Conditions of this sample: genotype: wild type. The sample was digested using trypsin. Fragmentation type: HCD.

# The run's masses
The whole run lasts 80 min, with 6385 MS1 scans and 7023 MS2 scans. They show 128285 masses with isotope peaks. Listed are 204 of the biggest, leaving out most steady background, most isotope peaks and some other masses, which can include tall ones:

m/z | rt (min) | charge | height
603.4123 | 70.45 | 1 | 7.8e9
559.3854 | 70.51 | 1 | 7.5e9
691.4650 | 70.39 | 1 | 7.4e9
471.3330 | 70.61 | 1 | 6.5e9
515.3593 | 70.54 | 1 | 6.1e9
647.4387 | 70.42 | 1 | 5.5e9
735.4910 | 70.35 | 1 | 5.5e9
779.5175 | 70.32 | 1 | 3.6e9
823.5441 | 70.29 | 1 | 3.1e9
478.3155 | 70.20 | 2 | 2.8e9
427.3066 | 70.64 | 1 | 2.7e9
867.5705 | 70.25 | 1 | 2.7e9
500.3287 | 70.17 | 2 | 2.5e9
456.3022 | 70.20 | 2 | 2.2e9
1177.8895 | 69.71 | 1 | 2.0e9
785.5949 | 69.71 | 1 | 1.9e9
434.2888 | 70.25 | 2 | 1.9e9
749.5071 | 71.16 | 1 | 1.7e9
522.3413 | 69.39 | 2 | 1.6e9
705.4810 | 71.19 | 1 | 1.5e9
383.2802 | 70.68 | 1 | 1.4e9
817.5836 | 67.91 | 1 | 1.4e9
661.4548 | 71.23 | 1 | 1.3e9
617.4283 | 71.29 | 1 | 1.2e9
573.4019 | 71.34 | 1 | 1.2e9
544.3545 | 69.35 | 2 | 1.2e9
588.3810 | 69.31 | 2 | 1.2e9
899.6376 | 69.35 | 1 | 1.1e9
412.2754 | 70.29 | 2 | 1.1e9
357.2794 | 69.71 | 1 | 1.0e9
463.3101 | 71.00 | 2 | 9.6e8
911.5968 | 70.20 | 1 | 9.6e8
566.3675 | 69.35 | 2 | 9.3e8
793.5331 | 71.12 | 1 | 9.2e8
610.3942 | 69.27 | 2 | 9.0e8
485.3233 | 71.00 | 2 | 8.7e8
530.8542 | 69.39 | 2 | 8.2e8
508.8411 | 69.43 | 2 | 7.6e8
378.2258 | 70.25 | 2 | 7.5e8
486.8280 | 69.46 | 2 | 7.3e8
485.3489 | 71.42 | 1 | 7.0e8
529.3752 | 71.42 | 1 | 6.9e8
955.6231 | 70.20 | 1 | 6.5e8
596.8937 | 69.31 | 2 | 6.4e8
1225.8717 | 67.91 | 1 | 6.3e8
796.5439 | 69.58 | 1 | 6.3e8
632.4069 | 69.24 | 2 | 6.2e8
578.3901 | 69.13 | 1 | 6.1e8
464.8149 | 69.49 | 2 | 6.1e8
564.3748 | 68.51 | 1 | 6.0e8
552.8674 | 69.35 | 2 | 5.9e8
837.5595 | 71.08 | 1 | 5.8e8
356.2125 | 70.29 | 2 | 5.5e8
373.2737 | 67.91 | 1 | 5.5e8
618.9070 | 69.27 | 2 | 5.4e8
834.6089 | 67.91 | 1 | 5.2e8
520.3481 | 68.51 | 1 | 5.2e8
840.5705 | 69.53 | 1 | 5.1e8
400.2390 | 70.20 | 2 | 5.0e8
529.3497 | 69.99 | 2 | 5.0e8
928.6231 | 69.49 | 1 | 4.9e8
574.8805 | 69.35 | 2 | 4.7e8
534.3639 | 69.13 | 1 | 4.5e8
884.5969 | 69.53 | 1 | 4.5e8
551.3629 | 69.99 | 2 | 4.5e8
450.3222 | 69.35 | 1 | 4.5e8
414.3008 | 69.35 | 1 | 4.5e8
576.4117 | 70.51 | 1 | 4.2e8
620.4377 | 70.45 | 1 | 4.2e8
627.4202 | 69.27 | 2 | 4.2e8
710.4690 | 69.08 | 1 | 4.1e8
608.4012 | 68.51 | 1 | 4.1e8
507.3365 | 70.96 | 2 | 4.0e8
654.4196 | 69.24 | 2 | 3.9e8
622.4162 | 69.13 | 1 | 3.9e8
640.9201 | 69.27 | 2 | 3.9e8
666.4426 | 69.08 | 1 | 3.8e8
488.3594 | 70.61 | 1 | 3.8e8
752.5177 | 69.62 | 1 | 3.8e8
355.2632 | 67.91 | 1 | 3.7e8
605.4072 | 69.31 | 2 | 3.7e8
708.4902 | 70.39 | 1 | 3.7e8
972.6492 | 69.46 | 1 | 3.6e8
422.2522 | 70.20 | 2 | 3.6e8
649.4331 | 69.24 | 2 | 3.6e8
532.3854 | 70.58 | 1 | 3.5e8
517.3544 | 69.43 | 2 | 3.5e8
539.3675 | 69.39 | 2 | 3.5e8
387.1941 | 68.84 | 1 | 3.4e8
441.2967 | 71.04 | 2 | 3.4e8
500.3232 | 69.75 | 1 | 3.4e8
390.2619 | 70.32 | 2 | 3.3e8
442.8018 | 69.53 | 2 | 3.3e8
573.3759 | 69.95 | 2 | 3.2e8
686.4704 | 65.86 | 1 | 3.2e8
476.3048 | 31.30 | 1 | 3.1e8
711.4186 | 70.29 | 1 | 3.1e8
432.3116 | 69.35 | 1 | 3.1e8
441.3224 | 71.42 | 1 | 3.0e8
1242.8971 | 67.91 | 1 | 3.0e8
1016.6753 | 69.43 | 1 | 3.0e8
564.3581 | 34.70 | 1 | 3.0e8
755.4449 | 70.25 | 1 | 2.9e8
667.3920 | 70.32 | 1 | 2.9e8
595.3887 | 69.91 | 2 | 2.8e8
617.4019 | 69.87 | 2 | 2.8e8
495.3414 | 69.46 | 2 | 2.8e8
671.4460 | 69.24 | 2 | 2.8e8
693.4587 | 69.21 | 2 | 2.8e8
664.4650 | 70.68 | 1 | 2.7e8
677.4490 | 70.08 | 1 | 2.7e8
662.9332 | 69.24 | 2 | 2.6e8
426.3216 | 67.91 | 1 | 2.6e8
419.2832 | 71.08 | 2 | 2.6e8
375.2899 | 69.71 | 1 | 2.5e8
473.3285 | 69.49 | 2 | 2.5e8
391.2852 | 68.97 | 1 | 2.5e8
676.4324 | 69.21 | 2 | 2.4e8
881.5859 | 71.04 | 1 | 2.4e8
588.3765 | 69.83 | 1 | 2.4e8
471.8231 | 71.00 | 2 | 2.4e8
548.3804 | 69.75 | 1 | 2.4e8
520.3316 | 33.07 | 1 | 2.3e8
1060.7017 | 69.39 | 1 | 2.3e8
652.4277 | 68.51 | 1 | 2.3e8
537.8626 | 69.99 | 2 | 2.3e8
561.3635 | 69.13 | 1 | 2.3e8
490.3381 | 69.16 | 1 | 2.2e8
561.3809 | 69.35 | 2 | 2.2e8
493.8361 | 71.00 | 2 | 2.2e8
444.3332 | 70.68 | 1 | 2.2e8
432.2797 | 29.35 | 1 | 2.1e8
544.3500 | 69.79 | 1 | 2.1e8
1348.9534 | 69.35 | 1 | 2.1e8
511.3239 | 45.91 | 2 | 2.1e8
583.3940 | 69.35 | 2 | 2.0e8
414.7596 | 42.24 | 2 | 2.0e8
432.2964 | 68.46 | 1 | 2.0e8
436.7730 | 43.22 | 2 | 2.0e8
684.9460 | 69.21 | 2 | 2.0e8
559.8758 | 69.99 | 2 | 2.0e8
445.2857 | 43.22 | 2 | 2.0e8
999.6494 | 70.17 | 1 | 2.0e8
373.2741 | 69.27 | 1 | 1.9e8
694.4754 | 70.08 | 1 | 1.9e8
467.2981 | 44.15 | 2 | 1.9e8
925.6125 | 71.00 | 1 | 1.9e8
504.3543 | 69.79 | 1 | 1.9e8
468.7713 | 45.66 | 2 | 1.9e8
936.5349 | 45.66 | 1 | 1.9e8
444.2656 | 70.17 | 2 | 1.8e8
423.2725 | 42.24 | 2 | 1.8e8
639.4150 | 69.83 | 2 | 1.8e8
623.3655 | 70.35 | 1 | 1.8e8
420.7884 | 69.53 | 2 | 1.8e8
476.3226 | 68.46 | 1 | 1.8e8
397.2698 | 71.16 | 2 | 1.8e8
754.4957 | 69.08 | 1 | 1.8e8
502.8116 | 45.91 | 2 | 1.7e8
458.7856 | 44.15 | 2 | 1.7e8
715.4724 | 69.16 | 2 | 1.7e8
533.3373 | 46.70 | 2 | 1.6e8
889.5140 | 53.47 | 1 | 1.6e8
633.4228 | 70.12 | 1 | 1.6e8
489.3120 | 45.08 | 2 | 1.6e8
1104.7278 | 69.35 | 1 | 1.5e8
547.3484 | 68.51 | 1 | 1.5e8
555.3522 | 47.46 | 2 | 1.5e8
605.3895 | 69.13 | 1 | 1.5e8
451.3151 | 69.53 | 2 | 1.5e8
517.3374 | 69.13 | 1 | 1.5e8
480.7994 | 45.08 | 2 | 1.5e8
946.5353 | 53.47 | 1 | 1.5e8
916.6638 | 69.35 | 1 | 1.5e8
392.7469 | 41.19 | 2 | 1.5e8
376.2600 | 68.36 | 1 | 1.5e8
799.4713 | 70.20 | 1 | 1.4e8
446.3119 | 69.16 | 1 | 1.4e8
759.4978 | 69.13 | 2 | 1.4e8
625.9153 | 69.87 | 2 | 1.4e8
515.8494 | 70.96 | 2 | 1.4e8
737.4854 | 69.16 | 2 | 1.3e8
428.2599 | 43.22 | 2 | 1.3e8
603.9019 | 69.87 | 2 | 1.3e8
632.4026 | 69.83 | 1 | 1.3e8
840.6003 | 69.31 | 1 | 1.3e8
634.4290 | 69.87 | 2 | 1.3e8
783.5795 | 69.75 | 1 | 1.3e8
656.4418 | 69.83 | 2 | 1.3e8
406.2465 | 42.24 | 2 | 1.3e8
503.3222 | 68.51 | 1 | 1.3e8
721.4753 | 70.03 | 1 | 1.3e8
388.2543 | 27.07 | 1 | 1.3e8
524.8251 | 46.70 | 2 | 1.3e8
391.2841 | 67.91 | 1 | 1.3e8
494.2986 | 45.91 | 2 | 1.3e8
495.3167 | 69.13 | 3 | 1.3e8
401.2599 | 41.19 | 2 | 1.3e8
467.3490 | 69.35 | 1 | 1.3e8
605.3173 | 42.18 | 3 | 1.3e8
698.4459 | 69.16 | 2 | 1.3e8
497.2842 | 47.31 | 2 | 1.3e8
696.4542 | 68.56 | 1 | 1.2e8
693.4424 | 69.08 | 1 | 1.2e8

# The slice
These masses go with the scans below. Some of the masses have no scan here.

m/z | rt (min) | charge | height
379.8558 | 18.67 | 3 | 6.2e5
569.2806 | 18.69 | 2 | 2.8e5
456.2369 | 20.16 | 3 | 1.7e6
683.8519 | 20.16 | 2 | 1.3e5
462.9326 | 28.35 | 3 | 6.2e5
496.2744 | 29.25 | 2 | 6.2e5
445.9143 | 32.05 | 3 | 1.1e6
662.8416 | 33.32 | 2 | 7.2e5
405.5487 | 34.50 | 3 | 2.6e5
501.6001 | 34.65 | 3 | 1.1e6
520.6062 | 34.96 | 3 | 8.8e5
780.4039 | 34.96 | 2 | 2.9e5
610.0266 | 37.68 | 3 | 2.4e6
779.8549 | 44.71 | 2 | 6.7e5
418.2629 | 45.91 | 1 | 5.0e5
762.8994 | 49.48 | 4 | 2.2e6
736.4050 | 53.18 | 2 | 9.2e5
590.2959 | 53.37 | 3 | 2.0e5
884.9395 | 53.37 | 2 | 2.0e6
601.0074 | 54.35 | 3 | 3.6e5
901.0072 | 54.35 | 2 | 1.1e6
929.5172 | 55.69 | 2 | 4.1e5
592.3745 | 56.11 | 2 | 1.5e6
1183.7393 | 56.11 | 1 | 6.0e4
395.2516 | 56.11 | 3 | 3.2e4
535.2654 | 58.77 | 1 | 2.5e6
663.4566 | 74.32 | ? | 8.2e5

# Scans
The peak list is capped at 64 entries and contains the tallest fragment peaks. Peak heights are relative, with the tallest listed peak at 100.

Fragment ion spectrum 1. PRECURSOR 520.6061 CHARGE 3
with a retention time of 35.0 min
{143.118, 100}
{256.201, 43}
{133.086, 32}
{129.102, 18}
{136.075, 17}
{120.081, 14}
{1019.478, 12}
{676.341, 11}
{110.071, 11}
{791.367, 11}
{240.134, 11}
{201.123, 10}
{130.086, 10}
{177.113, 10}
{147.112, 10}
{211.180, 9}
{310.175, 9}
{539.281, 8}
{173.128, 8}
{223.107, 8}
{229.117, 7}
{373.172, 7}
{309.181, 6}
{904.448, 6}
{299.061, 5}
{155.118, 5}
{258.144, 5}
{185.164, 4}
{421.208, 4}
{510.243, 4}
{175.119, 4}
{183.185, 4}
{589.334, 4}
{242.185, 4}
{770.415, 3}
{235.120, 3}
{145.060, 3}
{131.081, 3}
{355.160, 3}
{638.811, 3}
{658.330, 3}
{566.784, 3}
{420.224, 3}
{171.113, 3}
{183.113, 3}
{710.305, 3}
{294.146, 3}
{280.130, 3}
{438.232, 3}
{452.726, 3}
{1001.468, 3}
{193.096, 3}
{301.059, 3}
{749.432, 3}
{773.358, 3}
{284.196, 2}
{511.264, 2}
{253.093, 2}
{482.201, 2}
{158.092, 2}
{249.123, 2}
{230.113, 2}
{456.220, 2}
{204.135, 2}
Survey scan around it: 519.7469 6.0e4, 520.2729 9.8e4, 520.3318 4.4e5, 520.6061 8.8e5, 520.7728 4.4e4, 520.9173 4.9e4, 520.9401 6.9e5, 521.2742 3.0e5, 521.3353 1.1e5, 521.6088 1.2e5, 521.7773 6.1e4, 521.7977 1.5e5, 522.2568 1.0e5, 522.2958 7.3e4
Fragment matches:
| m/z | ion |
|---|---|
| 110.07 | imm(H) |
| 129.10 | y1-H2O |
| 130.09 | y1-NH3 |
| 136.08 | imm(Y) |
| 143.12 | a1 |
| 145.06 | GS internal |
| 147.11 | y1 |
| 171.11 | b1 |
| 173.13 | SI-CO internal |
| 183.11 | SI-H2O internal |
| 201.12 | SI internal |
| 229.12 | ID internal |
| 230.11 | TQ internal |
| 240.13 | LGS-H2O internal |
| 253.09 | DH internal |
| 256.20 | a2 |
| 258.14 | LGS internal |
| 284.20 | b2 |
| 310.18 | y2 |
| 373.17 | GSID internal |
| 420.22 | y3-H2O |
| 421.21 | y3-NH3 |
| 438.23 | y3 |
| 452.73 | y7++ |
| 482.20 | DHTQ internal |
| 510.24 | y8++ |
| 511.26 | b9++ |
| 539.28 | y4 |
| 566.78 | y9++ |
| 638.81 | y11++ |
| 658.33 | y5-H2O |
| 676.34 | y5 |
| 773.36 | y6-H2O |
| 791.37 | y6 |
| 904.45 | y7 |
| 1001.47 | y8-H2O |
| 1019.48 | y8 |
Match: (cam)-LLGSIDIDHTQYK [90%]

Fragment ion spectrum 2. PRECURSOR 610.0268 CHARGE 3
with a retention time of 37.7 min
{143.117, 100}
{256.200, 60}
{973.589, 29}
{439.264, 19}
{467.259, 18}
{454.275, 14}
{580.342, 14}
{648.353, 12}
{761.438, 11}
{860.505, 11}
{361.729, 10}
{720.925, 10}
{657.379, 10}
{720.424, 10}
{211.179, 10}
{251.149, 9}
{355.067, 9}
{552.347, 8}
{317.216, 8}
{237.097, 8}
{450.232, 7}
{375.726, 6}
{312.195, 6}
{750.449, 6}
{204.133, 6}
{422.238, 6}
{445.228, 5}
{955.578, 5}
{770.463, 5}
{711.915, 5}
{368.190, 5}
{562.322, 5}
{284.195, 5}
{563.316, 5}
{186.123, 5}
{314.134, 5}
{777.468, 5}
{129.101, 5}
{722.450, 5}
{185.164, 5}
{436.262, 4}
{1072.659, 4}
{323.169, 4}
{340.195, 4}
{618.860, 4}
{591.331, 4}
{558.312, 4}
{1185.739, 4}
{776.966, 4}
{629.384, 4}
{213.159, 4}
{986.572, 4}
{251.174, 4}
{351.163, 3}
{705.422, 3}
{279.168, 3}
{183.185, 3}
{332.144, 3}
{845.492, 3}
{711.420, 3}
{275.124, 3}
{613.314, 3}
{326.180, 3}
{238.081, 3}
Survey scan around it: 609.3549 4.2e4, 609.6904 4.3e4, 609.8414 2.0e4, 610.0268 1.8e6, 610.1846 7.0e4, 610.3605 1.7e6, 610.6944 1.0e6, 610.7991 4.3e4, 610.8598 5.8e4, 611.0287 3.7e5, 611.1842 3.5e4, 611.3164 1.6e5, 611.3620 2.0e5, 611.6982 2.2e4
Fragment matches: no ion series assigned
Match: unknown

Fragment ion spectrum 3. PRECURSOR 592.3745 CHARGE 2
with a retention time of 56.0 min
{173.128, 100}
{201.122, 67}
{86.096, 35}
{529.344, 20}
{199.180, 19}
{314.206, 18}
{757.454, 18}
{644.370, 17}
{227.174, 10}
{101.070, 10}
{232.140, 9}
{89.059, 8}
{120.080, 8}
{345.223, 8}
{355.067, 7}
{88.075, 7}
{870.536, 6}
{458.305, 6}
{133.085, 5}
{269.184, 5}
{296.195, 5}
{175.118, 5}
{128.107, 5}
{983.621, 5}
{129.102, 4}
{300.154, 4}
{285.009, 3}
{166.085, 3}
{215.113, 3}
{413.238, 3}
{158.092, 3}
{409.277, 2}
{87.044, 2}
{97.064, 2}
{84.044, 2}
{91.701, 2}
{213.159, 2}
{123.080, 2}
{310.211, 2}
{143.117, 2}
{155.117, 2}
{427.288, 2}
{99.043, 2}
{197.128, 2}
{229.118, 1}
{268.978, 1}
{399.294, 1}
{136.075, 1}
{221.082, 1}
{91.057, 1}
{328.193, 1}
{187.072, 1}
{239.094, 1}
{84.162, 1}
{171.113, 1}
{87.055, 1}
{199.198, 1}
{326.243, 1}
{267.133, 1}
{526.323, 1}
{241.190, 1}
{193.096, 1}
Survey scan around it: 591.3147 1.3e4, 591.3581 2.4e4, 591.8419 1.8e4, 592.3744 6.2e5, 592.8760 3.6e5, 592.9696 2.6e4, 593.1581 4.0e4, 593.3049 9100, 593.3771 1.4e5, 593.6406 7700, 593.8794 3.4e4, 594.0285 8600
Fragment matches:
| m/z | ion |
|---|---|
| 86.10 | imm(L/I) |
| 143.12 | LG-CO internal |
| 158.09 | y1-NH3 |
| 171.11 | LG internal |
| 173.13 | a2 |
| 175.12 | y1 |
| 187.07 | DA internal |
| 199.18 | LL-CO internal |
| 201.12 | b2 |
| 213.16 | VL internal |
| 215.11 | y2-NH3 |
| 227.17 | LL internal |
| 229.12 | LD internal |
| 232.14 | y2 |
| 296.20 | b3-H2O |
| 300.15 | LDA internal |
| 314.21 | b3 |
| 326.24 | VLL internal |
| 328.19 | y3-NH3 |
| 345.22 | y3 |
| 399.29 | a4 |
| 409.28 | b4-H2O |
| 413.24 | LLDA internal |
| 427.29 | b4 |
| 458.31 | y4 |
| 529.34 | y5 |
| 644.37 | y6 |
| 757.45 | y7 |
| 870.54 | y8 |
| 983.62 | y9 |
Match: TVLLLDALLGR [99%]

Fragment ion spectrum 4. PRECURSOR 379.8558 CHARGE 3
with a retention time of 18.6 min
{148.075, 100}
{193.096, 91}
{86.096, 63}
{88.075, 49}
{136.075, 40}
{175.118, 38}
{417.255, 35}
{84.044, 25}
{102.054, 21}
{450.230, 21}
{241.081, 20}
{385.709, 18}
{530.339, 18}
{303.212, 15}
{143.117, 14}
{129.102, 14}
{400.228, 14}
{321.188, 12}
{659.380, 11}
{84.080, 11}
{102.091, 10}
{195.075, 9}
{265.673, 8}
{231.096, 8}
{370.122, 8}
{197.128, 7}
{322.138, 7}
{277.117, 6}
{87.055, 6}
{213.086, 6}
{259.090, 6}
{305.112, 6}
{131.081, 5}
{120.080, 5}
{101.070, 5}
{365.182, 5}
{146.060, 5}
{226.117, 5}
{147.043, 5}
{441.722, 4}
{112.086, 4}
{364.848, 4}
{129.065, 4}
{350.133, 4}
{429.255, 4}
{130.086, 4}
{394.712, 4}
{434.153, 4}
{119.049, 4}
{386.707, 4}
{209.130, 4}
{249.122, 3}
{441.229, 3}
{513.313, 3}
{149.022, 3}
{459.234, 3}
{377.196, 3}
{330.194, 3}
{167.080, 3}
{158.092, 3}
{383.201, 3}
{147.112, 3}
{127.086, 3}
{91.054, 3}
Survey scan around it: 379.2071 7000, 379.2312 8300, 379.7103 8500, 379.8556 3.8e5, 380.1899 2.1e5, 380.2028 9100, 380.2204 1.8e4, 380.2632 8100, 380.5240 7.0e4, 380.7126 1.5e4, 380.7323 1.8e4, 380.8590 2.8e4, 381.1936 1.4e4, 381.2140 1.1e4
Fragment matches:
| m/z | ion |
|---|---|
| 84.04 | imm(E-H2O) |
| 84.08 | imm(K-NH3) |
| 86.10 | imm(L/I) |
| 87.06 | imm(N) |
| 102.05 | imm(E) |
| 112.09 | imm(R-NH3) |
| 136.08 | imm(Y) |
| 158.09 | y1-NH3 |
| 175.12 | y1 |
| 193.10 | a1 |
| 209.13 | y3++ |
| 231.10 | EE-CO internal |
| 241.08 | EE-H2O internal |
| 259.09 | EE internal |
| 265.67 | y4++ |
| 303.21 | y2 |
| 321.19 | y5-H2O++ |
| 322.14 | a2 |
| 330.19 | y5++ |
| 350.13 | b2 |
| 385.71 | y6-H2O++ |
| 394.71 | y6++ |
| 400.23 | y3-NH3 |
| 417.26 | y3 |
| 450.23 | y7-H2O++ |
| 459.23 | y7++ |
| 513.31 | y4-NH3 |
| 530.34 | y4 |
| 659.38 | y5 |
Match: (cam)-YEEEINKR [90%]

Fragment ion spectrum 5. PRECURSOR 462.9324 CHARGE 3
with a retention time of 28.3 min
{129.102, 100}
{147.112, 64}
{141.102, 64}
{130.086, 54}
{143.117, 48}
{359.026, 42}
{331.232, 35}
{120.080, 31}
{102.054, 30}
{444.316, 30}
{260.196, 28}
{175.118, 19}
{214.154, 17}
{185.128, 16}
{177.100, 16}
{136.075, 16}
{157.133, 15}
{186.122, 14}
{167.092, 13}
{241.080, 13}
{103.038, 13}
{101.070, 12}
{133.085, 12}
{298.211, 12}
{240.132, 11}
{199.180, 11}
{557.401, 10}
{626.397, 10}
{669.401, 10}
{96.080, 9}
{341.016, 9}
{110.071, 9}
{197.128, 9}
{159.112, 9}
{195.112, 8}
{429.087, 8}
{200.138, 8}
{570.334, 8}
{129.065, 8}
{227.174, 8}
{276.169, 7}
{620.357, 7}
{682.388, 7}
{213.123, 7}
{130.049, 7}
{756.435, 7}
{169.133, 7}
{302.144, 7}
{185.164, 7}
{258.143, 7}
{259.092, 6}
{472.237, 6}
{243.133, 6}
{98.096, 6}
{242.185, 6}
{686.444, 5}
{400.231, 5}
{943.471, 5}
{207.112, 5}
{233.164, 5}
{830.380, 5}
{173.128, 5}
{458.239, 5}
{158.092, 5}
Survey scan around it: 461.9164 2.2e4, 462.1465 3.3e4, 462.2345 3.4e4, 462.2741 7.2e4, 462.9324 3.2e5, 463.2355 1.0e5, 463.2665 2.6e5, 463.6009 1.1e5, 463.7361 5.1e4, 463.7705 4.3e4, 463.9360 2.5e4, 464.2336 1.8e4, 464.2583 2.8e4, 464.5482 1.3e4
Fragment matches:
| m/z | ion |
|---|---|
| 102.05 | imm(E) |
| 129.10 | y1-H2O |
| 130.09 | y1-NH3 |
| 147.11 | y1 |
| 186.12 | b1 |
| 242.19 | y2-H2O |
| 260.20 | y2 |
| 298.21 | LIA internal |
| 331.23 | y3 |
| 444.32 | y4 |
| 472.24 | b7++ |
| 557.40 | y5 |
| 686.44 | y6 |
| 830.38 | b6 |
| 943.47 | b7 |
Match: (cam)-KKEEEELIALK [60%] / K(cam)KEEEELIALK [5%]

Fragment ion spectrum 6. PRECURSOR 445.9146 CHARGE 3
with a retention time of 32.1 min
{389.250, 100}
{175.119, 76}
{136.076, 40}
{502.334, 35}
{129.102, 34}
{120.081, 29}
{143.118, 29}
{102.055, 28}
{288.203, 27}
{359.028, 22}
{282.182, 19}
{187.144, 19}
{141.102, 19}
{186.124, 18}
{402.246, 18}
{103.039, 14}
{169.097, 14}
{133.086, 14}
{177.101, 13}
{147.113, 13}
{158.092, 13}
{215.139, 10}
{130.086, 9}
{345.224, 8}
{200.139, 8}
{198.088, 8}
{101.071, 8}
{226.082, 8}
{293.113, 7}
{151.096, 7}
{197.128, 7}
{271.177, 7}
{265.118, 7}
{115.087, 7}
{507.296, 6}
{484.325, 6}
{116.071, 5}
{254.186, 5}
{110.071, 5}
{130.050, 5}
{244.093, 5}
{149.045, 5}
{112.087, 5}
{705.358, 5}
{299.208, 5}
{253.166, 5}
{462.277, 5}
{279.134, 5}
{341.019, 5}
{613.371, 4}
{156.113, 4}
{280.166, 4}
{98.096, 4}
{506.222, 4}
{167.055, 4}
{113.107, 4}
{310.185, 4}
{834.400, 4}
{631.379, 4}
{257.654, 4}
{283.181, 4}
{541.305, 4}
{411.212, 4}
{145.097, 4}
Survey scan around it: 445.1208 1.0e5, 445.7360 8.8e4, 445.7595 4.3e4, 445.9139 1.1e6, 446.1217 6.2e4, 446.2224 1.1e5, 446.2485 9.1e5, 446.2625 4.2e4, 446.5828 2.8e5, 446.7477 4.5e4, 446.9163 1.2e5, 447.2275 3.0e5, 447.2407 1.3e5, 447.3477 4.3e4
Fragment matches:
| m/z | ion |
|---|---|
| 102.06 | imm(E) |
| 112.09 | imm(R-NH3) |
| 136.08 | imm(Y) |
| 141.10 | b2-H2O++ |
| 143.12 | a1 |
| 158.09 | y1-NH3 |
| 175.12 | y1 |
| 186.12 | y3-H2O++ |
| 187.14 | LT-CO internal |
| 197.13 | LT-H2O internal |
| 215.14 | LT internal |
| 226.08 | EN-H2O internal |
| 244.09 | EN internal |
| 265.12 | YE-CO internal |
| 271.18 | y2-NH3 |
| 282.18 | b2-NH3 |
| 288.20 | y2 |
| 293.11 | YE internal |
| 299.21 | b2 |
| 389.25 | y3 |
| 462.28 | b3 |
| 484.33 | y4-H2O |
| 502.33 | y4 |
| 613.37 | y5-H2O |
| 631.38 | y5 |
| 705.36 | b5 |
| 834.40 | b6 |
Match: (cam)-LKYENELTLR [70%]

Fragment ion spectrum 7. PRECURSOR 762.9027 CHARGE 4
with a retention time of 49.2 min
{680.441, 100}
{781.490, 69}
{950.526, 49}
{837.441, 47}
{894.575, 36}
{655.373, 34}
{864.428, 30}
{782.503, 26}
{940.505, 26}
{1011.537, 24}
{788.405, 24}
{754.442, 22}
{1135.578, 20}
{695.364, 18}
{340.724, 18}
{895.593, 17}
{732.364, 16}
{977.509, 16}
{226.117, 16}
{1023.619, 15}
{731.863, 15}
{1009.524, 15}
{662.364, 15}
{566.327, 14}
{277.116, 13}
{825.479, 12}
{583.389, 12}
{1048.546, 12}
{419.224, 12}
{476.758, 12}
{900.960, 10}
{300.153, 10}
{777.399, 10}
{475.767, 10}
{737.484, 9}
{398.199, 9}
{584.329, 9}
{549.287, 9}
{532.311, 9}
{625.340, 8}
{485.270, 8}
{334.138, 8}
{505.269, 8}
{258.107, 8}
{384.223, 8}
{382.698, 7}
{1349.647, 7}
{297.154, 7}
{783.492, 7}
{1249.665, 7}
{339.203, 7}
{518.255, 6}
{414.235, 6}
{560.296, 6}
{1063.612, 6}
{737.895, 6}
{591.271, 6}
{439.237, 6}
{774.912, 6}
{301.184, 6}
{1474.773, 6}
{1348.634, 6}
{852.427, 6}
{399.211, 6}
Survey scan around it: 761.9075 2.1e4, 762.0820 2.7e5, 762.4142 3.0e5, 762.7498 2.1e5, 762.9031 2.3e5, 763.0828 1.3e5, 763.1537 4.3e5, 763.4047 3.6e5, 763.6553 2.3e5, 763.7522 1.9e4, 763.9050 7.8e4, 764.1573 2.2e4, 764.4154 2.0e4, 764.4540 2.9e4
Fragment matches:
| m/z | ion |
|---|---|
| 226.12 | PGA internal |
| 258.11 | ADA internal |
| 300.15 | DAL internal |
| 339.20 | LPGA internal |
| 414.24 | b4 |
| 419.22 | b9-NH3++ |
| 485.27 | b5 |
| 549.29 | y4 |
| 560.30 | b12++ |
| 662.36 | y5 |
| 731.86 | b15++ |
| 732.36 | b15++ isotope |
| 777.40 | y6 |
| 788.41 | b16++ |
| 837.44 | b9-NH3 |
| 864.43 | y7 |
| 900.96 | b19++ |
| 977.51 | y8 |
| 1048.55 | y9 |
| 1135.58 | y10 |
Match: KVADALANAAGHLDDLPGALSALSDLH(cam)AHK [20%] / KVADALANAAGHLDDLPGALSALSDLHAH(cam)K [20%]

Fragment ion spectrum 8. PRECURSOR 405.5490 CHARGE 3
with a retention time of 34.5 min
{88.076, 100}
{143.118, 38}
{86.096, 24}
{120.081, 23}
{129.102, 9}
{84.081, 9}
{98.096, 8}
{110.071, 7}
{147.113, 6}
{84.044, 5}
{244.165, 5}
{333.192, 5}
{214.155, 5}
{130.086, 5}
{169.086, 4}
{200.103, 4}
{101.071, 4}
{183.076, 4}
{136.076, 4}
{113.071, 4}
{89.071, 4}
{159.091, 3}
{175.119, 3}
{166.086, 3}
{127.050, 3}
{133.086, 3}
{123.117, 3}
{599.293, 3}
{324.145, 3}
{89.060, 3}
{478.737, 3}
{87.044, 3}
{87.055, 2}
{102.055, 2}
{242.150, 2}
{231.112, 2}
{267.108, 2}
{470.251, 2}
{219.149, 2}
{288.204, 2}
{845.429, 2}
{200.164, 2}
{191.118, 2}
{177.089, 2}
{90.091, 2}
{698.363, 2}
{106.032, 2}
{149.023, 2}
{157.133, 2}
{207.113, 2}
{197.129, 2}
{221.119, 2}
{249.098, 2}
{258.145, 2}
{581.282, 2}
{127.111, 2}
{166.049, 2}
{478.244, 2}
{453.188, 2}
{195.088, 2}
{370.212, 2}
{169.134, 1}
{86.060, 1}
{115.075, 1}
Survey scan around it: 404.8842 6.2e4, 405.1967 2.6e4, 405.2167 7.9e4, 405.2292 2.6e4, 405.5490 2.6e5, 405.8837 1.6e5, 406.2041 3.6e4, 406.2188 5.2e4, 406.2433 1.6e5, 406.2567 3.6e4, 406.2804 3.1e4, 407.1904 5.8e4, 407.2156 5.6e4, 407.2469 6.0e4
Fragment matches:
| m/z | ion |
|---|---|
| 84.04 | imm(E-H2O) |
| 84.08 | imm(K-NH3) |
| 86.10 | imm(L/I) |
| 101.07 | imm(Q) |
| 102.06 | imm(E) |
| 110.07 | imm(H) |
| 120.08 | imm(F) |
| 129.10 | y1-H2O |
| 130.09 | y1-NH3 |
| 143.12 | a1 |
| 147.11 | y1 |
| 159.09 | imm(W) |
| 214.16 | a2 |
| 242.15 | b2 |
| 333.19 | y2 |
| 370.21 | b3 |
| 453.19 | EHW internal |
| 470.25 | y3 |
| 478.24 | y7-H2O++ |
| 478.74 | y7-NH3++ |
| 581.28 | y4-H2O |
| 599.29 | y4 |
| 698.36 | y5 |
| 845.43 | y6 |
Match: (cam)-LAQFVEHWK [75%]

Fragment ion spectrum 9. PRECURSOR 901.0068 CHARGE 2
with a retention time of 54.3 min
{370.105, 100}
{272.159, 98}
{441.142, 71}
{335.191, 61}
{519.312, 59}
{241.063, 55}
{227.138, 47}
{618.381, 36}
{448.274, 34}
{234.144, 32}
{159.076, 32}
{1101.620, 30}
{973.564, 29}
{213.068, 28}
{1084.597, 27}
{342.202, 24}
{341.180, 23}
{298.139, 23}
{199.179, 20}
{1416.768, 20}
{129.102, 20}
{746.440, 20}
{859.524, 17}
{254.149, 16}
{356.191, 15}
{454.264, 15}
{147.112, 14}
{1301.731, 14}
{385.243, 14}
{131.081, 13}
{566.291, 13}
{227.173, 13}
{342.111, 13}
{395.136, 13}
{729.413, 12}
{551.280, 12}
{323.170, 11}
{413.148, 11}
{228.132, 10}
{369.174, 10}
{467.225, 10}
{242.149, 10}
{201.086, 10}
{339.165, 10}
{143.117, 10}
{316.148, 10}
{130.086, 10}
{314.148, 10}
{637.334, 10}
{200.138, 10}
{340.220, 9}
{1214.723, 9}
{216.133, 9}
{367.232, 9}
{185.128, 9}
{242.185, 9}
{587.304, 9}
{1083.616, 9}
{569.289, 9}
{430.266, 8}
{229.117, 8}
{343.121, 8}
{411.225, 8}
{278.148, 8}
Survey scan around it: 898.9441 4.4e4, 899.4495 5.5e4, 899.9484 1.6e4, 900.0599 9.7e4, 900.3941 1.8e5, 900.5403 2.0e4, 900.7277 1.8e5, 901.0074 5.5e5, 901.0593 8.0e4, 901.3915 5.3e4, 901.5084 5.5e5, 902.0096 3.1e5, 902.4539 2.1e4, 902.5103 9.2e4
Fragment matches:
| m/z | ion |
|---|---|
| 129.10 | y1-H2O |
| 130.09 | y1-NH3 |
| 131.08 | a2 |
| 147.11 | y1 |
| 159.08 | b2 |
| 185.13 | AL internal |
| 199.18 | LL-CO internal |
| 200.14 | NL-CO internal |
| 216.13 | y2-H2O |
| 227.17 | LL internal |
| 228.13 | NL internal |
| 229.12 | LD internal |
| 234.14 | y2 |
| 242.15 | IQ internal |
| 254.15 | b3-H2O |
| 272.16 | b3 |
| 298.14 | LDS-H2O internal |
| 316.15 | LDS internal |
| 335.19 | y3 |
| 342.20 | LLD internal |
| 356.19 | IQN internal |
| 367.23 | b4-H2O |
| 385.24 | b4 |
| 430.27 | y8++ |
| 448.27 | y4 |
| 519.31 | y5 |
| 569.29 | b6-H2O |
| 587.30 | b6 |
| 618.38 | y6 |
| 729.41 | y7-NH3 |
| 746.44 | y7 |
| 859.52 | y8 |
| 973.56 | y9 |
| 1083.62 | y10-H2O |
| 1084.60 | y10-NH3 |
| 1101.62 | y10 |
| 1301.73 | y12 |
| 1416.77 | y13 |
Match: SALLDSIQNLQVALTSK [99%]

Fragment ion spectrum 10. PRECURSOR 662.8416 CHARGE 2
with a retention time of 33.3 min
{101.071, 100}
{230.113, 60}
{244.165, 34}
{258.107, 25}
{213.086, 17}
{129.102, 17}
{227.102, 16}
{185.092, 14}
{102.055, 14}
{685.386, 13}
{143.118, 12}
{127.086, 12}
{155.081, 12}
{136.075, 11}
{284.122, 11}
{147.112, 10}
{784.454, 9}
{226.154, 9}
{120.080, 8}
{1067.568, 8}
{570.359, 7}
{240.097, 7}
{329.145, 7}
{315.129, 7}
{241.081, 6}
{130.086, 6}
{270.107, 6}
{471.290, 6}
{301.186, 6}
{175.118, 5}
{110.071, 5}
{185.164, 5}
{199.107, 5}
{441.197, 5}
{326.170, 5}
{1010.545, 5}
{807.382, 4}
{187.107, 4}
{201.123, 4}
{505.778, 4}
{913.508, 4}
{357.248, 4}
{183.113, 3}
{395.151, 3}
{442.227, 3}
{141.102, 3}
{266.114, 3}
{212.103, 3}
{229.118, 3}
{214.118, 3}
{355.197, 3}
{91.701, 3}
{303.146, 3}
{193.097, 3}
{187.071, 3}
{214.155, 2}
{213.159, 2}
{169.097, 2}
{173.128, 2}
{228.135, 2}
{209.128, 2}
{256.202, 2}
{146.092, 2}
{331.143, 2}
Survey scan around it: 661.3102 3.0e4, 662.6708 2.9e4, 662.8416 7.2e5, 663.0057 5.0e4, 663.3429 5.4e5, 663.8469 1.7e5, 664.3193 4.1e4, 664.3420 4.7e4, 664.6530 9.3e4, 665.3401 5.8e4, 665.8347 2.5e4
Fragment matches:
| m/z | ion |
|---|---|
| 101.07 | a1 |
| 102.06 | imm(E) |
| 127.09 | GP-CO internal |
| 129.10 | y1-H2O |
| 130.09 | y1-NH3 |
| 147.11 | y1 |
| 155.08 | GP internal |
| 187.07 | EG internal |
| 199.11 | PE-CO internal |
| 201.12 | EV-CO internal |
| 214.12 | VN internal |
| 226.15 | y2-H2O |
| 227.10 | PE internal |
| 228.14 | NL internal |
| 229.12 | EV internal |
| 230.11 | a2 |
| 240.10 | b2-H2O |
| 244.17 | y2 |
| 258.11 | b2 |
| 266.11 | EGP-H2O internal |
| 284.12 | EGP internal |
| 315.13 | b3 |
| 326.17 | PEV internal |
| 329.15 | DVN internal |
| 357.25 | y3 |
| 441.20 | PEVD internal |
| 442.23 | DVNL internal |
| 471.29 | y4 |
| 505.78 | y9++ |
| 570.36 | y5 |
| 685.39 | y6 |
| 784.45 | y7 |
| 1010.55 | y9 |
| 1067.57 | y10 |
Match: (cam)-AEGPEVDVNLPK [60%] / AE(cam)GPEVDVNLPK [10%]

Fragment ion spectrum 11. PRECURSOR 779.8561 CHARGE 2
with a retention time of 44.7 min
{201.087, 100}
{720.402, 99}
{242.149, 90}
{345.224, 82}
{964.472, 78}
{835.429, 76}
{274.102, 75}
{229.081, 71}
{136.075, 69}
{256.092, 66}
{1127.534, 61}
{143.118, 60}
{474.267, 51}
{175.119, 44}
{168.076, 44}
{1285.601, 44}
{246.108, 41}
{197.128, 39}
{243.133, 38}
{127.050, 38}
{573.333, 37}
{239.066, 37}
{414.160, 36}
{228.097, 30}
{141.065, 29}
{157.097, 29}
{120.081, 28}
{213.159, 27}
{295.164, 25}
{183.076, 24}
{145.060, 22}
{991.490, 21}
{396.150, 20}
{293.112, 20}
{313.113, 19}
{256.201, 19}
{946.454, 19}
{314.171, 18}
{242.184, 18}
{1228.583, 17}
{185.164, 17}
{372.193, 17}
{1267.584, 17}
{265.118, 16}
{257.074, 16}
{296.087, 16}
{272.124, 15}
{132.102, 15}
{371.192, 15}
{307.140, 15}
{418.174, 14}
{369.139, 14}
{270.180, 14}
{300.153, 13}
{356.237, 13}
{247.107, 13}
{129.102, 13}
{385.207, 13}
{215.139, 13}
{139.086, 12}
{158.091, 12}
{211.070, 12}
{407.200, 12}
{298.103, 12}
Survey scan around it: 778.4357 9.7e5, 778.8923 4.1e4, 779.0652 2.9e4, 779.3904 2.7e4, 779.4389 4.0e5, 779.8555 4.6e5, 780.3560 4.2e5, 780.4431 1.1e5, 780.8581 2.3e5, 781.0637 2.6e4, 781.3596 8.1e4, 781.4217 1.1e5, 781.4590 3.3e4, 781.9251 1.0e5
Fragment matches:
| m/z | ion |
|---|---|
| 120.08 | imm(F) |
| 136.08 | imm(Y) |
| 145.06 | a1 |
| 158.09 | y1-NH3 |
| 175.12 | y1 |
| 246.11 | a2 |
| 247.11 | TY-H2O internal |
| 256.09 | b2-H2O |
| 265.12 | TY internal |
| 274.10 | b2 |
| 293.11 | YE internal |
| 300.15 | EGL internal |
| 313.11 | b3-H2O |
| 345.22 | y3 |
| 414.16 | b4-H2O |
| 474.27 | y4 |
| 573.33 | y5 |
| 720.40 | y6 |
| 835.43 | y7 |
| 946.45 | y8-H2O |
| 964.47 | y8 |
| 1127.53 | y9 |
| 1228.58 | y10 |
| 1267.58 | y11-H2O |
| 1285.60 | y11 |
Match: (cam)-DTGTYEDFVEGLR [70%]

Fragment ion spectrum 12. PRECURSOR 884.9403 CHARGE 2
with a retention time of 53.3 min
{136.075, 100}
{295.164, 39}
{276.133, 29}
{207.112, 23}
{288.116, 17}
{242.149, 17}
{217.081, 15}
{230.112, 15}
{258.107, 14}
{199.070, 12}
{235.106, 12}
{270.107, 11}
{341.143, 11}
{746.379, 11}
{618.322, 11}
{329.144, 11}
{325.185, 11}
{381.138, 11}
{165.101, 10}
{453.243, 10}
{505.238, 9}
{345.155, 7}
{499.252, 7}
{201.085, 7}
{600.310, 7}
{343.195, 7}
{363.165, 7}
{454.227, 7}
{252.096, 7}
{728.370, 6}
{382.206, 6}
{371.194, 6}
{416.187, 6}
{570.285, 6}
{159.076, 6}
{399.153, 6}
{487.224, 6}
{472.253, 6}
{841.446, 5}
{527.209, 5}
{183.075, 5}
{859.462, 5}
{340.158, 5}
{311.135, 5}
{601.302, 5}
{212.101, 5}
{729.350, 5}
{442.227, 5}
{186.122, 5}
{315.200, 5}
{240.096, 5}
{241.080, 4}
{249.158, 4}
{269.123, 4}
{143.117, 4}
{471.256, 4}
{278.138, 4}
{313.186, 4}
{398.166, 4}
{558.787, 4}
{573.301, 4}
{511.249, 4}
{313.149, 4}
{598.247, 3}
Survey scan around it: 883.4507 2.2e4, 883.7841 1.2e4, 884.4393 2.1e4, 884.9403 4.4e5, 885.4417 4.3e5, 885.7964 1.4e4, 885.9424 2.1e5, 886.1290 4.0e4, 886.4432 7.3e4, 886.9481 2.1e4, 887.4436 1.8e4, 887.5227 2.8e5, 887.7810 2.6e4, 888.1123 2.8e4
Fragment matches:
| m/z | ion |
|---|---|
| 136.08 | imm(Y) |
| 159.08 | SA internal |
| 183.08 | EA-H2O internal |
| 199.07 | SE-H2O internal |
| 201.09 | EA internal |
| 207.11 | AY-CO internal |
| 212.10 | SAA-H2O internal |
| 217.08 | SE internal |
| 230.11 | SAA internal |
| 235.11 | AY internal |
| 240.10 | QE-H2O internal |
| 242.15 | LQ internal |
| 258.11 | QE internal |
| 270.11 | EAS-H2O internal |
| 276.13 | b2 |
| 288.12 | EAS internal |
| 295.16 | y2 |
| 311.14 | QEA-H2O internal |
| 313.19 | ALQ internal |
| 329.14 | QEA internal |
| 343.20 | SAAI internal |
| 345.16 | b3-H2O |
| 363.17 | b3 |
| 371.19 | LQE internal |
| 416.19 | b4-H2O |
| 442.23 | ALQE internal |
| 487.22 | b5-H2O |
| 505.24 | b5 |
| 600.31 | b6-H2O |
| 618.32 | b6 |
| 728.37 | b8-H2O |
| 729.35 | b8-NH3 |
| 746.38 | b8 |
| 841.45 | b9-H2O |
| 859.46 | b9 |
Match: FQSAAIGALQEASEAYL [90%]

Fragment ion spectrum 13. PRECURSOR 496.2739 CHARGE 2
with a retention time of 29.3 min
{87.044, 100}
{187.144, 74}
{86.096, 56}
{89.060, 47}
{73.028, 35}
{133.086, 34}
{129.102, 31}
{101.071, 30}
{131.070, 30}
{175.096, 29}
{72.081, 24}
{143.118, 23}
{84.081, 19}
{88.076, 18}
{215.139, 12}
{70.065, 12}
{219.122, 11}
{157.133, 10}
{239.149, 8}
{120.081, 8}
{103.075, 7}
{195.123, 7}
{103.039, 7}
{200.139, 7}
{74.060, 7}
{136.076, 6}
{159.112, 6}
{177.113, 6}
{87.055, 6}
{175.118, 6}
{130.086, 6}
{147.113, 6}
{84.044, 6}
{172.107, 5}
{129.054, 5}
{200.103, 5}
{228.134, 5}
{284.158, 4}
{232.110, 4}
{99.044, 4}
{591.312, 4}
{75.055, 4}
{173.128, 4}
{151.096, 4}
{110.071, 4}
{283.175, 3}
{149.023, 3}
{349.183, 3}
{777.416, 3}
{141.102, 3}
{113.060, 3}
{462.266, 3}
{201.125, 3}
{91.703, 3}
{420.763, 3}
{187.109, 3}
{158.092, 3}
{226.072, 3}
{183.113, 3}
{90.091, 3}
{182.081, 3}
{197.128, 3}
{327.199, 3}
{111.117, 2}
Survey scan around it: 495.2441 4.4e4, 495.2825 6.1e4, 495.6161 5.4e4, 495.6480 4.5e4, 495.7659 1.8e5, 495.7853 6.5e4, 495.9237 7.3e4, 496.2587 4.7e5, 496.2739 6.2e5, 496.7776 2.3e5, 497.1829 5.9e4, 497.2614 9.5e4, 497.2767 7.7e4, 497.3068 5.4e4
Fragment matches:
| m/z | ion |
|---|---|
| 72.08 | imm(V) |
| 74.06 | a1 |
| 84.04 | imm(E-H2O) |
| 86.10 | imm(L/I) |
| 158.09 | y1-NH3 |
| 175.12 | y1 |
| 187.14 | a2 |
| 197.13 | b2-H2O |
| 215.14 | b2 |
| 284.16 | b3-H2O |
| 349.18 | y3 |
| 462.27 | y4 |
| 591.31 | y5 |
| 777.42 | y7 |
Match: TLSVEISSR [70%]

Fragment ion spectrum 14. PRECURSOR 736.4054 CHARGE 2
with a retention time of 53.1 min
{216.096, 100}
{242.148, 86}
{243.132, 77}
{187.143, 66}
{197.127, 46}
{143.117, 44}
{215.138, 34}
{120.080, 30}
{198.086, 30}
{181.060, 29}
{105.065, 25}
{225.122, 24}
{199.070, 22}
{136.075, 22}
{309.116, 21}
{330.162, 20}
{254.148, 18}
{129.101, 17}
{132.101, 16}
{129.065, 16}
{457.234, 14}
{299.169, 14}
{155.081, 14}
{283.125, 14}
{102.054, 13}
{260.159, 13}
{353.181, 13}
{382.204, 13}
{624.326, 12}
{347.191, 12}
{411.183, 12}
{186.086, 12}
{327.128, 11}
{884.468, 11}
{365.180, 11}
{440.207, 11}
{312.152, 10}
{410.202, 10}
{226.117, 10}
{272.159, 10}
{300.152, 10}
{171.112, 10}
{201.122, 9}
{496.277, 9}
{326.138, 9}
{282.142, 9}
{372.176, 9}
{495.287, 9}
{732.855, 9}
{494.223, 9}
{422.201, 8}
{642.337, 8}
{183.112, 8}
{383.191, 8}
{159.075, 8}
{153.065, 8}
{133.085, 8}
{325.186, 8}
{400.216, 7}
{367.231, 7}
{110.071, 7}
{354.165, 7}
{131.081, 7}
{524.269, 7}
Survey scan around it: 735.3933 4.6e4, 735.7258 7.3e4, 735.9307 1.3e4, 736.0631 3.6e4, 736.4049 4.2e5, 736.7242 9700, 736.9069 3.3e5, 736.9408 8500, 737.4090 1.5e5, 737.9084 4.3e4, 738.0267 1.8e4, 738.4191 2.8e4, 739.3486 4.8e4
Fragment matches:
| m/z | ion |
|---|---|
| 102.05 | imm(E) |
| 132.10 | y1 |
| 187.14 | a2 |
| 197.13 | b2-H2O |
| 215.14 | b2 |
| 242.15 | y2-H2O |
| 243.13 | y2-NH3 |
| 260.16 | y2 |
| 282.14 | GLE-H2O internal |
| 299.17 | LQG internal |
| 300.15 | GLE internal |
| 325.19 | b3-H2O |
| 330.16 | y3-NH3 |
| 347.19 | y3 |
| 354.17 | EIE-H2O internal |
| 372.18 | EIE internal |
| 382.20 | b4-H2O |
| 383.19 | b4-NH3 |
| 400.22 | b4 |
| 457.23 | y4-H2O |
| 495.29 | b5-H2O |
| 496.28 | b5-NH3 |
| 624.33 | b6-H2O |
| 642.34 | b6 |
| 884.47 | b8 |
Match: TLQGLEIELQSQL [70%] / TIQGLEIELQSQL [30%]

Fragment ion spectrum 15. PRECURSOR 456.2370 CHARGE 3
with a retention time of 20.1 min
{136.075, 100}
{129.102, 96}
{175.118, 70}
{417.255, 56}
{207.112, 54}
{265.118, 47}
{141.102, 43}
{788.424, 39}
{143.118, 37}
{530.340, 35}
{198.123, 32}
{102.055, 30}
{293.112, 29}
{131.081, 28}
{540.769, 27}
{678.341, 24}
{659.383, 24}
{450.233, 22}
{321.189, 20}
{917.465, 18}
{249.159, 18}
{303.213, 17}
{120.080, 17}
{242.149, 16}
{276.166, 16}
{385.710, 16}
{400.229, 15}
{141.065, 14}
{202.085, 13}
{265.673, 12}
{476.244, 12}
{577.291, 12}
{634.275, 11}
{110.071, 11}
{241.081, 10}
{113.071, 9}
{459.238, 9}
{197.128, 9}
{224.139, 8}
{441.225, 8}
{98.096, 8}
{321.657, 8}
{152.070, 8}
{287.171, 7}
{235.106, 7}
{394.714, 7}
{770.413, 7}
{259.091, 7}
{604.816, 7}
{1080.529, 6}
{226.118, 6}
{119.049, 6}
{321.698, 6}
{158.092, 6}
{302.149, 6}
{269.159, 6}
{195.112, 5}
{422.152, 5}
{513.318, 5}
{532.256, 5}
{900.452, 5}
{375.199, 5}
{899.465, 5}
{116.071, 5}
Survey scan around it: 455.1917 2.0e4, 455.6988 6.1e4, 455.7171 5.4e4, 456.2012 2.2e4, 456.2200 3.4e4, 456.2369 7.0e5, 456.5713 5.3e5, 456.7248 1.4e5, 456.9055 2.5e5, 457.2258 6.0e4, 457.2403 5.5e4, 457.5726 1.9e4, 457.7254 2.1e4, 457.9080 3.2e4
Relative to scan 4, this peptide measures about 229.14 Da heavier. Shared peaks include that scan's y1, y2, y3, y4, y4++, y5, y6++ and y7++.
Fragment matches:
| m/z | ion |
|---|---|
| 102.06 | imm(E) |
| 131.08 | a1 |
| 136.08 | imm(Y) |
| 158.09 | y1-NH3 |
| 175.12 | y1 |
| 241.08 | EE-H2O internal |
| 259.09 | EE internal |
| 265.12 | YE-CO internal |
| 265.67 | y4++ |
| 269.16 | b2-H2O |
| 287.17 | b2 |
| 293.11 | YE internal |
| 303.21 | y2 |
| 321.19 | y5-H2O++ |
| 385.71 | y6-H2O++ |
| 394.71 | y6++ |
| 400.23 | y3-NH3 |
| 417.26 | y3 |
| 422.15 | YEE internal |
| 450.23 | b3 |
| 459.24 | y7++ |
| 513.32 | y4-NH3 |
| 530.34 | y4 |
| 532.26 | y8-NH3++ |
| 540.77 | y8++ |
| 604.82 | y9++ |
| 659.38 | y5 |
| 770.41 | y6-H2O |
| 788.42 | y6 |
| 917.47 | y7 |
| 1080.53 | y8 |
Match: (cam)-TKYEEEINKR [90%]

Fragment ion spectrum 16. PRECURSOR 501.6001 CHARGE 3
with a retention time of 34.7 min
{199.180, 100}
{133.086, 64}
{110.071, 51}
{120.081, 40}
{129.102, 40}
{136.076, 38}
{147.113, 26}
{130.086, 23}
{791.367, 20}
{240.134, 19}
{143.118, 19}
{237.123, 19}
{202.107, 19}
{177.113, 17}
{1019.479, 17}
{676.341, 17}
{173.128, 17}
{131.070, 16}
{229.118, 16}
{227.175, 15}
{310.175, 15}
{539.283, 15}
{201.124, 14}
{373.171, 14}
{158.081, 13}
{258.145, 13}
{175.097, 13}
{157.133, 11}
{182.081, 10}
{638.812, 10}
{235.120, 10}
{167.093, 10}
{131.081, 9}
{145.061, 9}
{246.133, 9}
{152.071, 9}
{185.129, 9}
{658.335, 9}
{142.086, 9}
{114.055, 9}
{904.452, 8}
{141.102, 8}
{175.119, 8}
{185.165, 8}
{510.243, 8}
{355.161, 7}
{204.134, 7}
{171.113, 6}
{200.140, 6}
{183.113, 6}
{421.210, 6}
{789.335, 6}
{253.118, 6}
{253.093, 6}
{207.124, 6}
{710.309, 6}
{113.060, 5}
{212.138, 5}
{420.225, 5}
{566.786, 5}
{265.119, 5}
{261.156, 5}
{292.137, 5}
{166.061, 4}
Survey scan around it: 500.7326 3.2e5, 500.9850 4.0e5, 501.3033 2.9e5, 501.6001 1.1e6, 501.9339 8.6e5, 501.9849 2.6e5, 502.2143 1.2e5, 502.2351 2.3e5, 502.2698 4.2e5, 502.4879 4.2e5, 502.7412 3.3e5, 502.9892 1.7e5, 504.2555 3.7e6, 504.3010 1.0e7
Compared with scan 1, the neutral mass is about 57.02 Da lighter. Recurring here: scan 1's y4, y5, y6, y7, y8, y8++, y9++ and y11++. Moved by the same mass: scan 1's b2 to 227.18.
Fragment matches:
| m/z | ion |
|---|---|
| 110.07 | imm(H) |
| 129.10 | y1-H2O |
| 130.09 | y1-NH3 |
| 136.08 | imm(Y) |
| 147.11 | y1 |
| 199.18 | a2 |
| 227.18 | b2 |
| 240.13 | LGS-H2O internal |
| 258.15 | LGS internal |
| 310.18 | y2 |
| 373.17 | GSID internal |
| 420.23 | y3-H2O |
| 421.21 | y3-NH3 |
| 510.24 | y8++ |
| 539.28 | y4 |
| 566.79 | y9++ |
| 638.81 | y11++ |
| 658.34 | y5-H2O |
| 676.34 | y5 |
| 791.37 | y6 |
| 904.45 | y7 |
| 1019.48 | y8 |
Match: LLGSIDIDHTQYK [99%]

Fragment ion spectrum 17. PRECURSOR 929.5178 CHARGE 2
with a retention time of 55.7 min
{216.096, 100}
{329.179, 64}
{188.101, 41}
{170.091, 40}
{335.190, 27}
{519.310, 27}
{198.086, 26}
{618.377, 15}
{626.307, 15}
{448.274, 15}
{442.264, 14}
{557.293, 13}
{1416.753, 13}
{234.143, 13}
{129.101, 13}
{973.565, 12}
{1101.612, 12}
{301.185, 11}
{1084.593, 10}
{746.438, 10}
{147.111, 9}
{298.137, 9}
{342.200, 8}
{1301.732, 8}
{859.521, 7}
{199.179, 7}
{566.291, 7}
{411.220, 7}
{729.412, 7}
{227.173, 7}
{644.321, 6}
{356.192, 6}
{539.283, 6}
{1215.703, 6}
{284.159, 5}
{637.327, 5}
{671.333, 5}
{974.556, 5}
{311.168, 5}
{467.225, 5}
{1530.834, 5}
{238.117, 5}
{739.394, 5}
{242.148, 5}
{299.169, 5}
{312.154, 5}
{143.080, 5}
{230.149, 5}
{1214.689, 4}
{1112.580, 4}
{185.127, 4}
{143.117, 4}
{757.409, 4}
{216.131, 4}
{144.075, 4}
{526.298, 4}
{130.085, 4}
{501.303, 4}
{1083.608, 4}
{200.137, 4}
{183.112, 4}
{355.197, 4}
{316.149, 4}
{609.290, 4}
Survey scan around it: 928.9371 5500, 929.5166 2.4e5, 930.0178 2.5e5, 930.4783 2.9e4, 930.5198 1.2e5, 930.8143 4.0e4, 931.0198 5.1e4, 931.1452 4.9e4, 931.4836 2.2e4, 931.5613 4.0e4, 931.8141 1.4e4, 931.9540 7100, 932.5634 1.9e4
Relative to scan 9, this peptide measures about 57.02 Da heavier. Shared peaks include that scan's y5, y6, y7, y8, y9, y10, y12 and y13. Shifted by that mass: that scan's b2 to 216.10, b3 to 329.18, b4 to 442.26, b6 to 644.32.
Fragment matches:
| m/z | ion |
|---|---|
| 129.10 | y1-H2O |
| 130.09 | y1-NH3 |
| 147.11 | y1 |
| 185.13 | AL internal |
| 188.10 | a2 |
| 198.09 | b2-H2O |
| 199.18 | LL-CO internal |
| 216.10 | b2 |
| 216.13 | y2-H2O |
| 227.17 | LL internal |
| 234.14 | y2 |
| 242.15 | IQ internal |
| 298.14 | LDS-H2O internal |
| 299.17 | QVA internal |
| 301.19 | a3 |
| 311.17 | b3-H2O |
| 316.15 | LDS internal |
| 329.18 | b3 |
| 335.19 | y3 |
| 342.20 | LLD internal |
| 356.19 | IQN internal |
| 442.26 | b4 |
| 448.27 | y4 |
| 501.30 | y5-H2O |
| 519.31 | y5 |
| 539.28 | b5-H2O |
| 557.29 | b5 |
| 618.38 | y6 |
| 626.31 | b6-H2O |
| 644.32 | b6 |
| 729.41 | y7-NH3 |
| 739.39 | b7-H2O |
| 746.44 | y7 |
| 757.41 | b7 |
| 859.52 | y8 |
| 973.57 | y9 |
| 1083.61 | y10-H2O |
| 1084.59 | y10-NH3 |
| 1101.61 | y10 |
| 1112.58 | b10 |
| 1214.69 | y11 |
| 1215.70 | y11 isotope |
| 1301.73 | y12 |
| 1416.75 | y13 |
Match: (cam)-SALLDSIQNLQVALTSK [70%]

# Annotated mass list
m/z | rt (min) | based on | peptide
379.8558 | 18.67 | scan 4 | (cam)-YEEEINKR
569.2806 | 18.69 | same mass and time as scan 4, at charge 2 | (cam)-YEEEINKR
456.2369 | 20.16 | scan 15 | (cam)-TKYEEEINKR
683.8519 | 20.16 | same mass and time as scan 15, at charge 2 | (cam)-TKYEEEINKR
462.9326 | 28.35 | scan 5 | (cam)-KKEEEELIALK (uncertain)
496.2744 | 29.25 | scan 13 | TLSVEISSR (uncertain)
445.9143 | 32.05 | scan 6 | (cam)-LKYENELTLR (uncertain)
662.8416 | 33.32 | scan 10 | (cam)-AEGPEVDVNLPK (uncertain)
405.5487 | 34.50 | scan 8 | (cam)-LAQFVEHWK (uncertain)
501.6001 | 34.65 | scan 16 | LLGSIDIDHTQYK
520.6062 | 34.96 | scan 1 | (cam)-LLGSIDIDHTQYK
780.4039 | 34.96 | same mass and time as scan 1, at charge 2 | (cam)-LLGSIDIDHTQYK
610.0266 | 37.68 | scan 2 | unassigned
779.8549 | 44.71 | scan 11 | (cam)-DTGTYEDFVEGLR (uncertain)
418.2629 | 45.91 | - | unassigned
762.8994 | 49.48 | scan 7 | KVADALANAAGHLDDLPGALSALSDLH(cam)AHK (only a guess)
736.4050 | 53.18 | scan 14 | TLQGLEIELQSQL (I or L uncertain)
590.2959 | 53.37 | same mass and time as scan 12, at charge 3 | FQSAAIGALQEASEAYL
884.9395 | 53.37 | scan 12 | FQSAAIGALQEASEAYL
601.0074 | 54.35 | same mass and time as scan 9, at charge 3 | SALLDSIQNLQVALTSK
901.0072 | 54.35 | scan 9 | SALLDSIQNLQVALTSK
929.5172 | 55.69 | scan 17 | (cam)-SALLDSIQNLQVALTSK (uncertain)
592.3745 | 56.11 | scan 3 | TVLLLDALLGR
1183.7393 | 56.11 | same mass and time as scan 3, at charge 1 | TVLLLDALLGR
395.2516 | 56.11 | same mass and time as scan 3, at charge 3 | TVLLLDALLGR
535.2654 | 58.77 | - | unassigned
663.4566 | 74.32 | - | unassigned